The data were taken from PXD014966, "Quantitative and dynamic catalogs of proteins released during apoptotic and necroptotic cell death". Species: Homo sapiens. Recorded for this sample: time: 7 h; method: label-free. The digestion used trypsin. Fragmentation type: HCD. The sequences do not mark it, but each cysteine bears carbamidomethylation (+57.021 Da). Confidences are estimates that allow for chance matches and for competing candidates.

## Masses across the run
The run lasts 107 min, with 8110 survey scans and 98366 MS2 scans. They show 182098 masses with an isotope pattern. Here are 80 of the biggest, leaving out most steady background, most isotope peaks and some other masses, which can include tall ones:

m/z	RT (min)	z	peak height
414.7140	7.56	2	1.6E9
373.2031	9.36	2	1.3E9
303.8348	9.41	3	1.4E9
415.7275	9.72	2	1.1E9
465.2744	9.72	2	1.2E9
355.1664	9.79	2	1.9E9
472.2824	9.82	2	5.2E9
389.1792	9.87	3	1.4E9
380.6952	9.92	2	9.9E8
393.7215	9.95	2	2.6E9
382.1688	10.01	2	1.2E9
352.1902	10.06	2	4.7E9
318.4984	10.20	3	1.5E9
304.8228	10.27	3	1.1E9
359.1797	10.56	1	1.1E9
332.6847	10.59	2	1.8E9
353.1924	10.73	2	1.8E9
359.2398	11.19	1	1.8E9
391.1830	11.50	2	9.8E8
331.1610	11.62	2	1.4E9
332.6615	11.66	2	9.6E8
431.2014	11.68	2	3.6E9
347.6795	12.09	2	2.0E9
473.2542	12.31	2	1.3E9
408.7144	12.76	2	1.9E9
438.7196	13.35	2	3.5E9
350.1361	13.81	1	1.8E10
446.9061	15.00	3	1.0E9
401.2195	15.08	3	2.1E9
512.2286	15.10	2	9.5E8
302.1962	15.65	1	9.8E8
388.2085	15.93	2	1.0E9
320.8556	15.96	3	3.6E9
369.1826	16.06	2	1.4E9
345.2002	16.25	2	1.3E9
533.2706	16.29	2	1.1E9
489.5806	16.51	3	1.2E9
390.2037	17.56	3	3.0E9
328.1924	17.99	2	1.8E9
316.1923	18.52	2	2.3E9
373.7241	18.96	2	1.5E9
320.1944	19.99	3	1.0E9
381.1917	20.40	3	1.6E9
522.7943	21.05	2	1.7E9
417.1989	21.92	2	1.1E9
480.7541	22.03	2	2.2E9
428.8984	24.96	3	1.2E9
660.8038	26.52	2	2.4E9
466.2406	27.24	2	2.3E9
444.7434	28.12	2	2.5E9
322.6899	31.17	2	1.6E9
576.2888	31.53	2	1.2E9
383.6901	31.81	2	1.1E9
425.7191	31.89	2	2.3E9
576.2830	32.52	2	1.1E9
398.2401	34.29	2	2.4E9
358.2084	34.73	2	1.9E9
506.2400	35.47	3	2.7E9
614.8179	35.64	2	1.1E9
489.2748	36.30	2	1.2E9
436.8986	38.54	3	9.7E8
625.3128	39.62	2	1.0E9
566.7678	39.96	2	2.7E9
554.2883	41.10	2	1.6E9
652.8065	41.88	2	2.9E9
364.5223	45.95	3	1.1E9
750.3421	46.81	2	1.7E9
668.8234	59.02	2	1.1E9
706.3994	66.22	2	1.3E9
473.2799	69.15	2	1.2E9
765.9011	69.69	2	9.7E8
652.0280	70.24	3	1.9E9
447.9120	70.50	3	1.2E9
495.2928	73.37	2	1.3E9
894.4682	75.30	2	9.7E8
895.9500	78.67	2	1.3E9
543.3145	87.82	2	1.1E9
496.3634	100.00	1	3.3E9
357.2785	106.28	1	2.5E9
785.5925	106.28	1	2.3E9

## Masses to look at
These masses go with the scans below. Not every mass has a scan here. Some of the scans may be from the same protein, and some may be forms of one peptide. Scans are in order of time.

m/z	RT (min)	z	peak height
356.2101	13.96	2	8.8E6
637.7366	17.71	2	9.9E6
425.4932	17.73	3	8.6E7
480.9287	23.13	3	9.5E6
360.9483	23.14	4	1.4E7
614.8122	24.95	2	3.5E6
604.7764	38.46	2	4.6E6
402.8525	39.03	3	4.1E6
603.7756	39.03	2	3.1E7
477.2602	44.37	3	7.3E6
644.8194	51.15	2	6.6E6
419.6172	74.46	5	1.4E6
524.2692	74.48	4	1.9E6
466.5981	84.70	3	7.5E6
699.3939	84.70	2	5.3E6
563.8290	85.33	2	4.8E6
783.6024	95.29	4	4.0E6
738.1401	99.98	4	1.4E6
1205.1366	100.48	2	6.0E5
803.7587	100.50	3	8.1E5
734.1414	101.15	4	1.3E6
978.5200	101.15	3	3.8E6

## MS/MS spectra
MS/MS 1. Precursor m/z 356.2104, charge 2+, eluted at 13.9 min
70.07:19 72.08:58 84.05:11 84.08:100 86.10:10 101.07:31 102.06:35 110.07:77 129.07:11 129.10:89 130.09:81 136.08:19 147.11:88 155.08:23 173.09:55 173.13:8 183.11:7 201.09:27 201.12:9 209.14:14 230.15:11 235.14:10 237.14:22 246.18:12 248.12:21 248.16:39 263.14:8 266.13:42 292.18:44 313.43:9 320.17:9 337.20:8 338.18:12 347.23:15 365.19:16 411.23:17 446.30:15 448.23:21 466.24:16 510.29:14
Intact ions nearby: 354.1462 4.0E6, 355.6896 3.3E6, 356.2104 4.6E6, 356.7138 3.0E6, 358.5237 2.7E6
First choice: GAHVTVK
Reliability: 99%
From: Heterogeneous nuclear ribonucleoproteins A2/B1 (HNRNPA2B1, P22626)
Ion assignments:
- 72.08: imm. V
- 84.08: imm. K-NH3
- 101.07: a2
- 110.07: imm. H
- 129.07: b2
- 129.10: y1-H2O
- 130.09: y1-NH3
- 147.11: y1
- 173.13: int(VT-CO)
- 183.11: int(VT-H2O)
- 201.12: int(VT)
- 209.14: int(HV-CO)
- 237.14: int(HV)
- 246.18: y2
- 248.12: b3-H2O
- 266.13: b3
- 292.18: y5^2
- 320.17: int(HVT-H2O)
- 337.20: a4
- 338.18: int(HVT)
- 347.23: y3
- 365.19: b4
- 446.30: y4
- 448.23: b5-H2O
- 466.24: b5

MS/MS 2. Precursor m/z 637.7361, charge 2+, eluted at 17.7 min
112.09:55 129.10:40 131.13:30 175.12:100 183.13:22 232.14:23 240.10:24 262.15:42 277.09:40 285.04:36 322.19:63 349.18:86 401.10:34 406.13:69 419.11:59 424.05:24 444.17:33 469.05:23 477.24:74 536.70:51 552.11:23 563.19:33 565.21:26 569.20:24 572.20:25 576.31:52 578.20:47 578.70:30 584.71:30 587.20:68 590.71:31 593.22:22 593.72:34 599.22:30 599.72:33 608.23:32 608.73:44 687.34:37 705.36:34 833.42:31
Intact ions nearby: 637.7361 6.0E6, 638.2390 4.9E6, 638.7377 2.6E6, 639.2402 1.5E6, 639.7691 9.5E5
First choice: QEMQEVQSSR with an iron(III) ion in place of three protons (+52.911 Da); the site is not settled
Reliability: 90%
From: Heterogeneous nuclear ribonucleoproteins A2/B1 (HNRNPA2B1, P22626)
Ion assignments:
- 112.09: imm. R-NH3
- 175.12: y1
- 262.15: y2
- 349.18: y3
- 424.05: b3-H2O
- 477.24: y4
- 552.11: b4-H2O
- 576.31: y5
- 687.34: y6-H2O
- 705.36: y6
- 833.42: y7

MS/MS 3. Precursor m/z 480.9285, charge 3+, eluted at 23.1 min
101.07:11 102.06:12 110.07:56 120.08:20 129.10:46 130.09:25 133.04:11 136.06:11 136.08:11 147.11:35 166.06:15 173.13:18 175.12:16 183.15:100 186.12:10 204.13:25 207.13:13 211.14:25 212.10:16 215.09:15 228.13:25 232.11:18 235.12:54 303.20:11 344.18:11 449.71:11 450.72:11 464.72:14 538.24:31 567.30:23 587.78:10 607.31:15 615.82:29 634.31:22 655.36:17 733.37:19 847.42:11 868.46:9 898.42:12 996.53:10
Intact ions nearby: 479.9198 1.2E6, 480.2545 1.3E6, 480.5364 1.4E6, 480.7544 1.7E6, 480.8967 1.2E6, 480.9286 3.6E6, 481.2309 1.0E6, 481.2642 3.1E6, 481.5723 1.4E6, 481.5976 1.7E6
First choice: PLPHQNVTNHVGK
Reliability: 99%
From: Wings apart-like protein homolog (WAPL, Q7Z5K2)
Ion assignments:
- 101.07: imm. Q
- 110.07: imm. H
- 129.10: y1-H2O
- 130.09: y1-NH3
- 147.11: y1
- 183.15: a2
- 186.12: y2-H2O
- 204.13: y2
- 207.13: int(PH-CO)
- 211.14: b2
- 235.12: int(PH)
- 303.20: y3
- 344.18: b6^2
- 567.30: y10^2
- 607.31: y11-NH3^2
- 615.82: y11^2
- 655.36: y6
- 868.46: y8
- 996.53: y9

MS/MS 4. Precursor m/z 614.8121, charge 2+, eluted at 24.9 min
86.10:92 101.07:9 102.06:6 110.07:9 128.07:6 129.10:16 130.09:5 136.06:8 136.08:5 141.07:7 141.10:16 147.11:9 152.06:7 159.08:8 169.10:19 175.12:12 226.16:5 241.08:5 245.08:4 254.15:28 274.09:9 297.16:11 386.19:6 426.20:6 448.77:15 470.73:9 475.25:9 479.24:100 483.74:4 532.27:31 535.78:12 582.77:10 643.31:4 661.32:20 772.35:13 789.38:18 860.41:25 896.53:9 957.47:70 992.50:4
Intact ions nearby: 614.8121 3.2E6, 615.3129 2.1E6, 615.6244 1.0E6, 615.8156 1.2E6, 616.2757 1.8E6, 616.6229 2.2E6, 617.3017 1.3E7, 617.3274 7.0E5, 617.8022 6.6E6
First choice: GTLPAQEGPSGSK
Reliability: 99%
From: Uncharacterized protein C15orf39 (C15orf39, Q6ZRI6)
Ion assignments:
- 86.10: imm. L/I
- 101.07: imm. Q
- 102.06: imm. E
- 129.10: y1-H2O
- 130.09: y1-NH3
- 141.07: b2-H2O
- 141.10: int(PA-CO)
- 147.11: y1
- 159.08: b2
- 169.10: int(PA)
- 254.15: b3-H2O
- 297.16: int(PAQ)
- 386.19: y8-H2O^2
- 426.20: int(PAQE)
- 470.73: y10-NH3^2
- 475.25: y5
- 479.24: y10^2
- 532.27: y6
- 535.78: y11^2
- 643.31: y7-H2O
- 661.32: y7
- 772.35: y8-NH3
- 789.38: y8
- 860.41: y9
- 957.47: y10

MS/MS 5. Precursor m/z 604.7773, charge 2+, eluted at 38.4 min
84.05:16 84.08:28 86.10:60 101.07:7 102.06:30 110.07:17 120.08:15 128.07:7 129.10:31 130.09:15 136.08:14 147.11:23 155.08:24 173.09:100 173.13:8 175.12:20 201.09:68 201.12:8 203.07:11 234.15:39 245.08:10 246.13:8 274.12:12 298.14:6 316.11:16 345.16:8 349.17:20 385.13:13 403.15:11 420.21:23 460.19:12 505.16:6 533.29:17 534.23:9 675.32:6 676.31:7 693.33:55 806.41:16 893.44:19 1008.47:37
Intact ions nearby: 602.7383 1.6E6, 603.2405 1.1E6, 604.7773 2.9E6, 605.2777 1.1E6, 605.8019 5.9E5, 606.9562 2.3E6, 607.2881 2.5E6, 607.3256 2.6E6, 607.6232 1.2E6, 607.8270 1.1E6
First choice: AEDSICLADSK
Reliability: 99%
From: Wings apart-like protein homolog (WAPL, Q7Z5K2)
Ion assignments:
- 84.05: imm. E-H2O
- 84.08: imm. K-NH3
- 86.10: imm. L/I
- 102.06: imm. E
- 129.10: y1-H2O
- 130.09: y1-NH3
- 147.11: y1
- 173.09: a2
- 173.13: int(SI-CO)
- 201.09: b2
- 201.12: int(SI)
- 203.07: int(DS)
- 234.15: y2
- 245.08: int(ED)
- 246.13: int(IC-CO)
- 274.12: int(IC)
- 316.11: b3
- 345.16: int(CLA)
- 349.17: y3
- 385.13: b4-H2O
- 403.15: b4
- 420.21: y4
- 460.19: int(CLAD)
- 533.29: y5
- 693.33: y6
- 806.41: y7
- 893.44: y8
- 1008.47: y9

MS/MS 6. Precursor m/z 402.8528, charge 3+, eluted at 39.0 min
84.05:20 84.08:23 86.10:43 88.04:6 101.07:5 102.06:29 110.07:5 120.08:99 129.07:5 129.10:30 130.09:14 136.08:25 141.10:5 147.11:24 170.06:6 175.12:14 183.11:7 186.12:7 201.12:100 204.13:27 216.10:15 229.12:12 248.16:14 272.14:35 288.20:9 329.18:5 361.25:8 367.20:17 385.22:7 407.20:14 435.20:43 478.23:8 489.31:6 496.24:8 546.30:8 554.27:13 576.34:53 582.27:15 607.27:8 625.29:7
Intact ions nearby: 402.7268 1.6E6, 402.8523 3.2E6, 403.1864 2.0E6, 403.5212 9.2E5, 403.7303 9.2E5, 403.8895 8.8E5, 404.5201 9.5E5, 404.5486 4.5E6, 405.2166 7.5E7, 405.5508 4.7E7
First choice: RDYFEEYGK
Reliability: 99%
From: Heterogeneous nuclear ribonucleoproteins A2/B1 (HNRNPA2B1, P22626)
Ion assignments:
- 84.05: imm. E-H2O
- 84.08: imm. K-NH3
- 88.04: imm. D
- 102.06: imm. E
- 120.08: imm. F
- 129.10: y1-H2O
- 130.09: y1-NH3
- 136.08: imm. Y
- 147.11: y1
- 186.12: y2-H2O
- 204.13: y2
- 272.14: b2
- 367.20: y3
- 407.20: a3
- 435.20: b3
- 478.23: y4-H2O
- 496.24: y4
- 554.27: a4
- 582.27: b4
- 607.27: y5-H2O
- 625.29: y5

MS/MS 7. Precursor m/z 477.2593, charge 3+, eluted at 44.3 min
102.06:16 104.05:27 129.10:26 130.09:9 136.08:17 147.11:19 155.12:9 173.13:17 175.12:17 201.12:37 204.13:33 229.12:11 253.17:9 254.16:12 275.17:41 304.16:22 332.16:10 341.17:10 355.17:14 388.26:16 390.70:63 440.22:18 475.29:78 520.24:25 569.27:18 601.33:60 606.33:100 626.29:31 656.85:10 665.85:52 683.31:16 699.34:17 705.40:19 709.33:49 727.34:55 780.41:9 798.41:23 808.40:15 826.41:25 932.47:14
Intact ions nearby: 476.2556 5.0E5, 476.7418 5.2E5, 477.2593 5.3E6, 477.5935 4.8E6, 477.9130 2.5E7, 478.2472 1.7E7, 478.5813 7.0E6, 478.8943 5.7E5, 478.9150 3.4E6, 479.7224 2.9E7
First choice: VELRPTTLSEER
Reliability: 99%
From: Uncharacterized protein C15orf39 (C15orf39, Q6ZRI6)
Ion assignments:
- 102.06: imm. E
- 175.12: y1
- 201.12: a2
- 229.12: b2
- 304.16: y2
- 520.24: y4
- 601.33: y10^2
- 656.85: y11-H2O^2
- 665.85: y11^2
- 932.47: y8
Probably co-isolated: RPGEEGTVMSLAGK (3+), giving y1 147.11, y2 204.13, b2 254.16, y3 275.17, y4 388.26, b4 440.22, y5 475.29, b5 569.27, y6 606.33, b6 626.29, y7 705.40, b7 727.34, b8 826.41

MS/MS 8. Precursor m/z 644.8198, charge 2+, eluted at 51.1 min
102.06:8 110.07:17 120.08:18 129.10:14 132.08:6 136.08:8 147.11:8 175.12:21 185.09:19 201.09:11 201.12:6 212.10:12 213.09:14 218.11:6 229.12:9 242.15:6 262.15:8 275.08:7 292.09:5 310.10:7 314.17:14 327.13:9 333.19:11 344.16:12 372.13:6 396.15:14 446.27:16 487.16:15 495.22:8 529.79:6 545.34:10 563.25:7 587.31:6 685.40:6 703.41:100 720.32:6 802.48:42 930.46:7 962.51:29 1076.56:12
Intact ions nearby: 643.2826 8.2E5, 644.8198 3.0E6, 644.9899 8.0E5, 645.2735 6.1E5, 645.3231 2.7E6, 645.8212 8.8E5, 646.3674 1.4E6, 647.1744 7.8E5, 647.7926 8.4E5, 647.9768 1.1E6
First choice: DPNCVGTVLASR
Reliability: 99%
From: DAZ-associated protein 1 (DAZAP1, Q96EP5)
Ion assignments:
- 175.12: y1
- 185.09: a2
- 201.12: int(TV)
- 212.10: int(PN)
- 213.09: b2
- 262.15: y2
- 275.08: int(NC)
- 310.10: b3-NH3
- 327.13: b3
- 333.19: y3
- 372.13: int(PNC)
- 446.27: y4
- 487.16: b4
- 545.34: y5
- 587.31: y11^2
- 685.40: y7-H2O
- 703.41: y7
- 802.48: y8
- 962.51: y9
- 1076.56: y10

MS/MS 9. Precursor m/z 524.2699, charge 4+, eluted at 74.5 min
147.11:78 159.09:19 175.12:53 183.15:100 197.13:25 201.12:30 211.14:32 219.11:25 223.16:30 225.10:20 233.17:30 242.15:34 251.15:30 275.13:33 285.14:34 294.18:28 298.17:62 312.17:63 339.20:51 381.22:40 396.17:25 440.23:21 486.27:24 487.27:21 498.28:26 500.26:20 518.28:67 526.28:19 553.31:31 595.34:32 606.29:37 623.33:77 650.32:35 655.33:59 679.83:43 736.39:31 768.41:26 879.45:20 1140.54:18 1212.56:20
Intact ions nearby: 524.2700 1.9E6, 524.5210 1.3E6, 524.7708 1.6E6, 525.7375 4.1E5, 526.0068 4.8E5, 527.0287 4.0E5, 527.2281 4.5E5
First choice: PLQFHIFAEDQLHHSFK
Reliability: 99%
From: Glucoside xylosyltransferase 1 (GXYLT1, Q4G148)
Ion assignments:
- 147.11: y1
- 183.15: a2
- 211.14: b2
- 219.11: y5^3
- 223.16: int(HI-CO)
- 225.10: int(HS)
- 242.15: int(LQ)
- 251.15: int(HI)
- 275.13: int(HH)
- 285.14: int(FH)
- 294.18: y2
- 312.17: b5^2
- 339.20: b3
- 381.22: y3
- 440.23: y7-NH3^2
- 486.27: b4
- 500.26: y4-H2O
- 518.28: y4
- 526.28: b13^3
- 606.29: y10^2
- 623.33: b5
- 655.33: y5
- 679.83: y11^2
- 768.41: y6
- 879.45: y7-NH3
- 1140.54: y9

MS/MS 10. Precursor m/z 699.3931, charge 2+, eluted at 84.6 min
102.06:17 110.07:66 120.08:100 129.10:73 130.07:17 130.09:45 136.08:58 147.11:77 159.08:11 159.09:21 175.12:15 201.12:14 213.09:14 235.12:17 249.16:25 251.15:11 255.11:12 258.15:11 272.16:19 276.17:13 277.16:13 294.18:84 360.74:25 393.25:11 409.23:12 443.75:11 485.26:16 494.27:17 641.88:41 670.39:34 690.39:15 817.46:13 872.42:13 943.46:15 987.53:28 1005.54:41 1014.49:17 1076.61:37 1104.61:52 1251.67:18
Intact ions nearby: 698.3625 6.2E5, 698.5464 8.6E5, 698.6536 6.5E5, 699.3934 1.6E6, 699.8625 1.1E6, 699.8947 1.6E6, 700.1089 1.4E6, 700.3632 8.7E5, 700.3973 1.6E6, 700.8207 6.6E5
First choice: DRVTVVFSTVFK
Reliability: 99%
From: Actin-related protein 2/3 complex subunit 2 (ARPC2, O15144)
Ion assignments:
- 120.08: imm. F
- 129.10: y1-H2O
- 130.09: y1-NH3
- 147.11: y1
- 201.12: int(VT)
- 255.11: b2-NH3
- 277.16: y2-NH3
- 294.18: y2
- 393.25: y3
- 409.23: b7^2
- 443.75: b8-H2O^2
- 494.27: b9-H2O^2
- 641.88: y11^2
- 670.39: b6
- 690.39: precursor-H2O^2
- 817.46: b7
- 987.53: b9-H2O
- 1005.54: b9
- 1076.61: a10
- 1104.61: b10
- 1251.67: b11

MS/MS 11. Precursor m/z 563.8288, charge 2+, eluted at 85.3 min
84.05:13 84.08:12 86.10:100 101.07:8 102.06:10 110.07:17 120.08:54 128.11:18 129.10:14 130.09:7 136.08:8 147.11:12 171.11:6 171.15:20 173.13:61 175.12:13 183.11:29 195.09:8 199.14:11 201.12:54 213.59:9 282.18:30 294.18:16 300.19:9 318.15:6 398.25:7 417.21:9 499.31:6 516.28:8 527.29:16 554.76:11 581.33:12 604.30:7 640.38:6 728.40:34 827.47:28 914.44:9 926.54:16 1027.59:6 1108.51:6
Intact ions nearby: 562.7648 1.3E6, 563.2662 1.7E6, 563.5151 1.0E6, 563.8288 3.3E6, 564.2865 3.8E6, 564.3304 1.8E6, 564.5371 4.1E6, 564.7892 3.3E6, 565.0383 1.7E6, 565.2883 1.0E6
First choice: VTVVFSTVFK
Reliability: 99%
From: Actin-related protein 2/3 complex subunit 2 (ARPC2, O15144)
Ion assignments:
- 84.08: imm. K-NH3
- 120.08: imm. F
- 129.10: y1-H2O
- 130.09: y1-NH3
- 147.11: y1
- 171.15: int(VV-CO)
- 173.13: a2
- 183.11: b2-H2O
- 199.14: int(VV)
- 201.12: b2
- 282.18: b3-H2O
- 294.18: y2
- 300.19: b3
- 581.33: y5
- 728.40: y6
- 827.47: y7
- 926.54: y8
- 1027.59: y9

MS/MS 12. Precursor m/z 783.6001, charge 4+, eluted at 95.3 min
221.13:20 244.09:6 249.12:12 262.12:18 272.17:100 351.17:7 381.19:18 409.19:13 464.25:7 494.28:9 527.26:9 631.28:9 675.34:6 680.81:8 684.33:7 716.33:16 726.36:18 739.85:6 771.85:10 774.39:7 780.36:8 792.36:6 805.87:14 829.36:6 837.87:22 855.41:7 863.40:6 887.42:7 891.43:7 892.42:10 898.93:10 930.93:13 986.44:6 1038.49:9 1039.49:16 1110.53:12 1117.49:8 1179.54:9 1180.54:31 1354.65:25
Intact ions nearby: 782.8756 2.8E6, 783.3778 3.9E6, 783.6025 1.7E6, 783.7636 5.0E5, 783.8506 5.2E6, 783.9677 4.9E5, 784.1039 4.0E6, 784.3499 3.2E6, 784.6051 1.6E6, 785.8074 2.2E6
First choice: GFGFITFEDEQSVDQAVNM[Oxidation]HFHDIM[Oxidation]GK
Reliability: 90%
From: DAZ-associated protein 1 (DAZAP1, Q96EP5)
Ion assignments:
- 262.12: b3
- 351.17: y3
- 381.19: a4
- 409.19: b4
- 464.25: y4
- 631.28: y10^2
- 680.81: y11^2
- 716.33: y6
- 771.85: y13-NH3^2
- 780.36: y13^2
- 805.87: y14-CH4SO^2
- 829.36: y14-NH3^2
- 837.87: y14^2
- 855.41: y15-CH4SO^2
- 863.40: y7
- 887.42: y15^2
- 898.93: y16-CH4SO^2
- 930.93: y16^2
- 986.44: y17-NH3^2
Probably co-isolated: GGPPFAFVEFEDPR (2+), giving y2 272.17, b6 527.26, y6 792.36, y7 891.43, y8 1038.49

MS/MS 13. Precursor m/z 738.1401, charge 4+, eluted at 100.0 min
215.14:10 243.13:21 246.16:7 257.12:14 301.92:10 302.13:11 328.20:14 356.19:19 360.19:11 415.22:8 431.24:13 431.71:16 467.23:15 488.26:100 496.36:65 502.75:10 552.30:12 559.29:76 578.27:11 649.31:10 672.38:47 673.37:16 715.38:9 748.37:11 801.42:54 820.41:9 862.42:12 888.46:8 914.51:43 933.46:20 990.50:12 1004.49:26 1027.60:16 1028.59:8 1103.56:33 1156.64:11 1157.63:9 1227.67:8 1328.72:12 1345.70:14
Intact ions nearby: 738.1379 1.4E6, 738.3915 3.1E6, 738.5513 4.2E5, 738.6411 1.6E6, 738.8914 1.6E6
First choice: VGAGAPVYM[Oxidation]AAVLEYLTAEILELAGNAAR
Reliability: 99%
From: Histone H2A type 2-A (H2AC18, Q6FI13) (or a close relative)
Ion assignments:
- 215.14: int(LT)
- 243.13: int(LE)
- 246.16: y2
- 257.12: int(NAA)
- 302.13: int(TAE)
- 328.20: a5
- 356.19: b5
- 360.19: int(PVY)
- 415.22: int(LTAE)
- 431.24: y4
- 488.26: y5
- 559.29: y6
- 578.27: int(PVYM[Oxidation]A)
- 649.31: int(PVYM[Oxidation]AA)
- 672.38: y7
- 715.38: b8
- 801.42: y8
- 862.42: b9
- 914.51: y9
- 933.46: b10
- 1004.49: b11
- 1027.60: y10
- 1103.56: b12
- 1156.64: y11
- 1227.67: y12
- 1328.72: y13
- 1345.70: b14

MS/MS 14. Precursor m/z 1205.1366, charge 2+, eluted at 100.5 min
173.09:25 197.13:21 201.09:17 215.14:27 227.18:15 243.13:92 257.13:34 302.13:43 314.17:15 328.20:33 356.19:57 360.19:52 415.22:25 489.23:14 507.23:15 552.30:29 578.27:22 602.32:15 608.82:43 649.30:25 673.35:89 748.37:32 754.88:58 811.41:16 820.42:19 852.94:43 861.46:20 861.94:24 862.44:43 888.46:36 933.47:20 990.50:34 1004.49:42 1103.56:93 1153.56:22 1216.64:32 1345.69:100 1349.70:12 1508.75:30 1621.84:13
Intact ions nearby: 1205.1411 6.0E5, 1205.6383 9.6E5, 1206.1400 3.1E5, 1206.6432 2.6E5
Against scan 13, the neutral mass is about 540.27 Da lighter. Shared peaks include scan 13's b5, b11, b12 and b14.
First choice: VGAGAPVYM[Oxidation]AAVLEYLTAEILEL
Reliability: 90%
From: Histone H2A type 2-A (H2AC18, Q6FI13) (or a close relative)
Ion assignments:
- 243.13: y2-H2O
- 257.13: int(GAGA)
- 302.13: int(TAE)
- 314.17: int(AEI)
- 328.20: a5
- 356.19: b5
- 360.19: int(PVY)
- 415.22: int(LTAE)
- 507.23: int(PVYM[Oxidation])
- 649.30: int(PVYM[Oxidation]AA)
- 1004.49: b11
- 1103.56: b12
- 1216.64: b13
- 1345.69: b14
- 1508.75: b15
- 1621.84: b16

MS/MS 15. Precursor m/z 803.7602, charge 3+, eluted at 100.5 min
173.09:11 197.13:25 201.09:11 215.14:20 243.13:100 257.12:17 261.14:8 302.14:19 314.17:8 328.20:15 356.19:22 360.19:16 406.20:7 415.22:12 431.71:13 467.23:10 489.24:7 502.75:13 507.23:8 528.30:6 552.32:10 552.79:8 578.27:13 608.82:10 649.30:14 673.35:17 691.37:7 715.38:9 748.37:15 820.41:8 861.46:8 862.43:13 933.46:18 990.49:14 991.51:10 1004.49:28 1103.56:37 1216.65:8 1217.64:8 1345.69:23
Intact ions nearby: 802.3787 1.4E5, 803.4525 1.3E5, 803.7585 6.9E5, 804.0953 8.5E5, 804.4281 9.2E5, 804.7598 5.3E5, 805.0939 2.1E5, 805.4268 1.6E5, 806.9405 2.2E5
Same neutral mass as scan 14, at another charge and at about the same time. Shared peaks include that scan's b5, b11, b12, b13 and b14.
First choice: VGAGAPVYM[Oxidation]AAVLEYLTAEILEL
Reliability: 90%
From: Histone H2A type 2-A (H2AC18, Q6FI13) (or a close relative)
Ion assignments:
- 173.09: int(TA)
- 197.13: int(PV)
- 201.09: int(AE)
- 215.14: int(LT)
- 243.13: y2-H2O
- 257.12: int(GAGA)
- 261.14: y2
- 302.14: int(TAE)
- 314.17: int(AEI)
- 328.20: a5
- 356.19: b5
- 360.19: int(PVY)
- 406.20: int(LEY)
- 415.22: int(LTAE)
- 507.23: int(PVYM[Oxidation])
- 552.32: b7
- 649.30: int(PVYM[Oxidation]AA)
- 715.38: b8
- 862.43: b9
- 933.46: b10
- 1004.49: b11
- 1103.56: b12
- 1216.65: b13
- 1217.64: b13+i
- 1345.69: b14

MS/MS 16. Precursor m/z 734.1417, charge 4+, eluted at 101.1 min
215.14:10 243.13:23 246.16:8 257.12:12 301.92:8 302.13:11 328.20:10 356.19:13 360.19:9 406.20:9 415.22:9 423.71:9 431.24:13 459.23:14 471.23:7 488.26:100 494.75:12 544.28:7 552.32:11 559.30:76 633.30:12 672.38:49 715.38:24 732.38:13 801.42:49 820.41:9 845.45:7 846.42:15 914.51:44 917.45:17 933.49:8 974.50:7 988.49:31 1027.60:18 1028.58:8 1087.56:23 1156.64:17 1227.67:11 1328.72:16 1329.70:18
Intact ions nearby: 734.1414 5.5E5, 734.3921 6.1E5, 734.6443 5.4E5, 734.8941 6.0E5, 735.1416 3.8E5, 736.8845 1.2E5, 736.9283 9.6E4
Relative to scan 13, the neutral mass is about 15.99 Da lighter. Recurring here: scan 13's y6, y7, y8, y9, y10, y11, y12 and y13. Moved by the same mass: that scan's b9 to 846.42, b10 to 917.45, b11 to 988.49, b12 to 1087.56, b14 to 1329.70.
First choice: VGAGAPVYMAAVLEYLTAEILELAGNAAR
Reliability: 99%
From: Histone H2A type 2-A (H2AC18, Q6FI13) (or a close relative)
Ion assignments:
- 215.14: int(LT)
- 243.13: int(LE)
- 246.16: y2
- 257.12: int(NAA)
- 302.13: int(TAE)
- 328.20: a5
- 356.19: b5
- 360.19: int(PVY)
- 406.20: int(LEY)
- 415.22: int(LTAE)
- 431.24: y4
- 471.23: y5-NH3
- 488.26: y5
- 552.32: b7
- 559.30: y6
- 633.30: int(PVYMAA)
- 672.38: y7
- 715.38: b8
- 801.42: y8
- 846.42: b9
- 914.51: y9
- 917.45: b10
- 988.49: b11
- 1027.60: y10
- 1087.56: b12
- 1156.64: y11
- 1227.67: y12
- 1328.72: y13
- 1329.70: b14

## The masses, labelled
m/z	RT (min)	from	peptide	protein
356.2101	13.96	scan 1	GAHVTVK	HNRNPA2B1
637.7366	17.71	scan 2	QEMQEVQSSR + an iron(III) ion in place of three protons (+52.911 Da) (site open)	HNRNPA2B1
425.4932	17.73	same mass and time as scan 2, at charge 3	QEMQEVQSSR, carrying an iron(III) ion in place of three protons (+52.911 Da) at an undetermined site	HNRNPA2B1
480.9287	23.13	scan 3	PLPHQNVTNHVGK	WAPL
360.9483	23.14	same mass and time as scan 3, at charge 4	PLPHQNVTNHVGK	WAPL
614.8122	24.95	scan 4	GTLPAQEGPSGSK	C15orf39
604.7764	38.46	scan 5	AEDSICLADSK	WAPL
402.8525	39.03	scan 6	RDYFEEYGK	HNRNPA2B1
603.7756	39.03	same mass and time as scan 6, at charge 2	RDYFEEYGK	HNRNPA2B1
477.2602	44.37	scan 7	VELRPTTLSEER	C15orf39
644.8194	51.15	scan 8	DPNCVGTVLASR	DAZAP1
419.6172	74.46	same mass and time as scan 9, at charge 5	PLQFHIFAEDQLHHSFK	GXYLT1
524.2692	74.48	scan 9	PLQFHIFAEDQLHHSFK	GXYLT1
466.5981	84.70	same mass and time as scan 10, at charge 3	DRVTVVFSTVFK	ARPC2
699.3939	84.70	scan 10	DRVTVVFSTVFK	ARPC2
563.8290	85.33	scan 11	VTVVFSTVFK	ARPC2
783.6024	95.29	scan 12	GFGFITFEDEQSVDQAVNM[Oxidation]HFHDIM[Oxidation]GK	DAZAP1
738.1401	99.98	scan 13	VGAGAPVYM[Oxidation]AAVLEYLTAEILELAGNAAR	H2AC18 (or a close relative)
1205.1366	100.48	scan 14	VGAGAPVYM[Oxidation]AAVLEYLTAEILEL	H2AC18 (or a close relative)
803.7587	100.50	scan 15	VGAGAPVYM[Oxidation]AAVLEYLTAEILEL	H2AC18 (or a close relative)
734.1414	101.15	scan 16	VGAGAPVYMAAVLEYLTAEILELAGNAAR	H2AC18 (or a close relative)
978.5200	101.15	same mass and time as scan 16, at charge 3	VGAGAPVYMAAVLEYLTAEILELAGNAAR	H2AC18 (or a close relative)

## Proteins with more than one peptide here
- Scans 1, 2 and 6: 3 peptides of Heterogeneous nuclear ribonucleoproteins A2/B1 (HNRNPA2B1, P22626). These scans cover residues 106-112, 129-137 and 191-200 of its 353 residues.
- Scans 3 and 5: 2 peptides of Wings apart-like protein homolog (WAPL, Q7Z5K2). These scans cover residues 901-924 of its 1190 residues.
- Scans 4 and 7: 2 peptides of Uncharacterized protein C15orf39 (C15orf39, Q6ZRI6). These scans cover residues 550-562 and 871-882 of its 1047 residues.
- Scans 8 and 12: 2 peptides of DAZ-associated protein 1 (DAZAP1, Q96EP5). These scans cover residues 60-71 and 155-181 of its 407 residues.
- Scans 10 and 11: 2 peptides of Actin-related protein 2/3 complex subunit 2 (ARPC2, O15144). These scans cover residues 159-170 of its 300 residues.
- Scans 13, 14, 15 and 16: 2 peptides of Histone H2A type 2-A (H2AC18, Q6FI13). These scans cover residues 44-72 of its 130 residues. Each could also come from a close relative.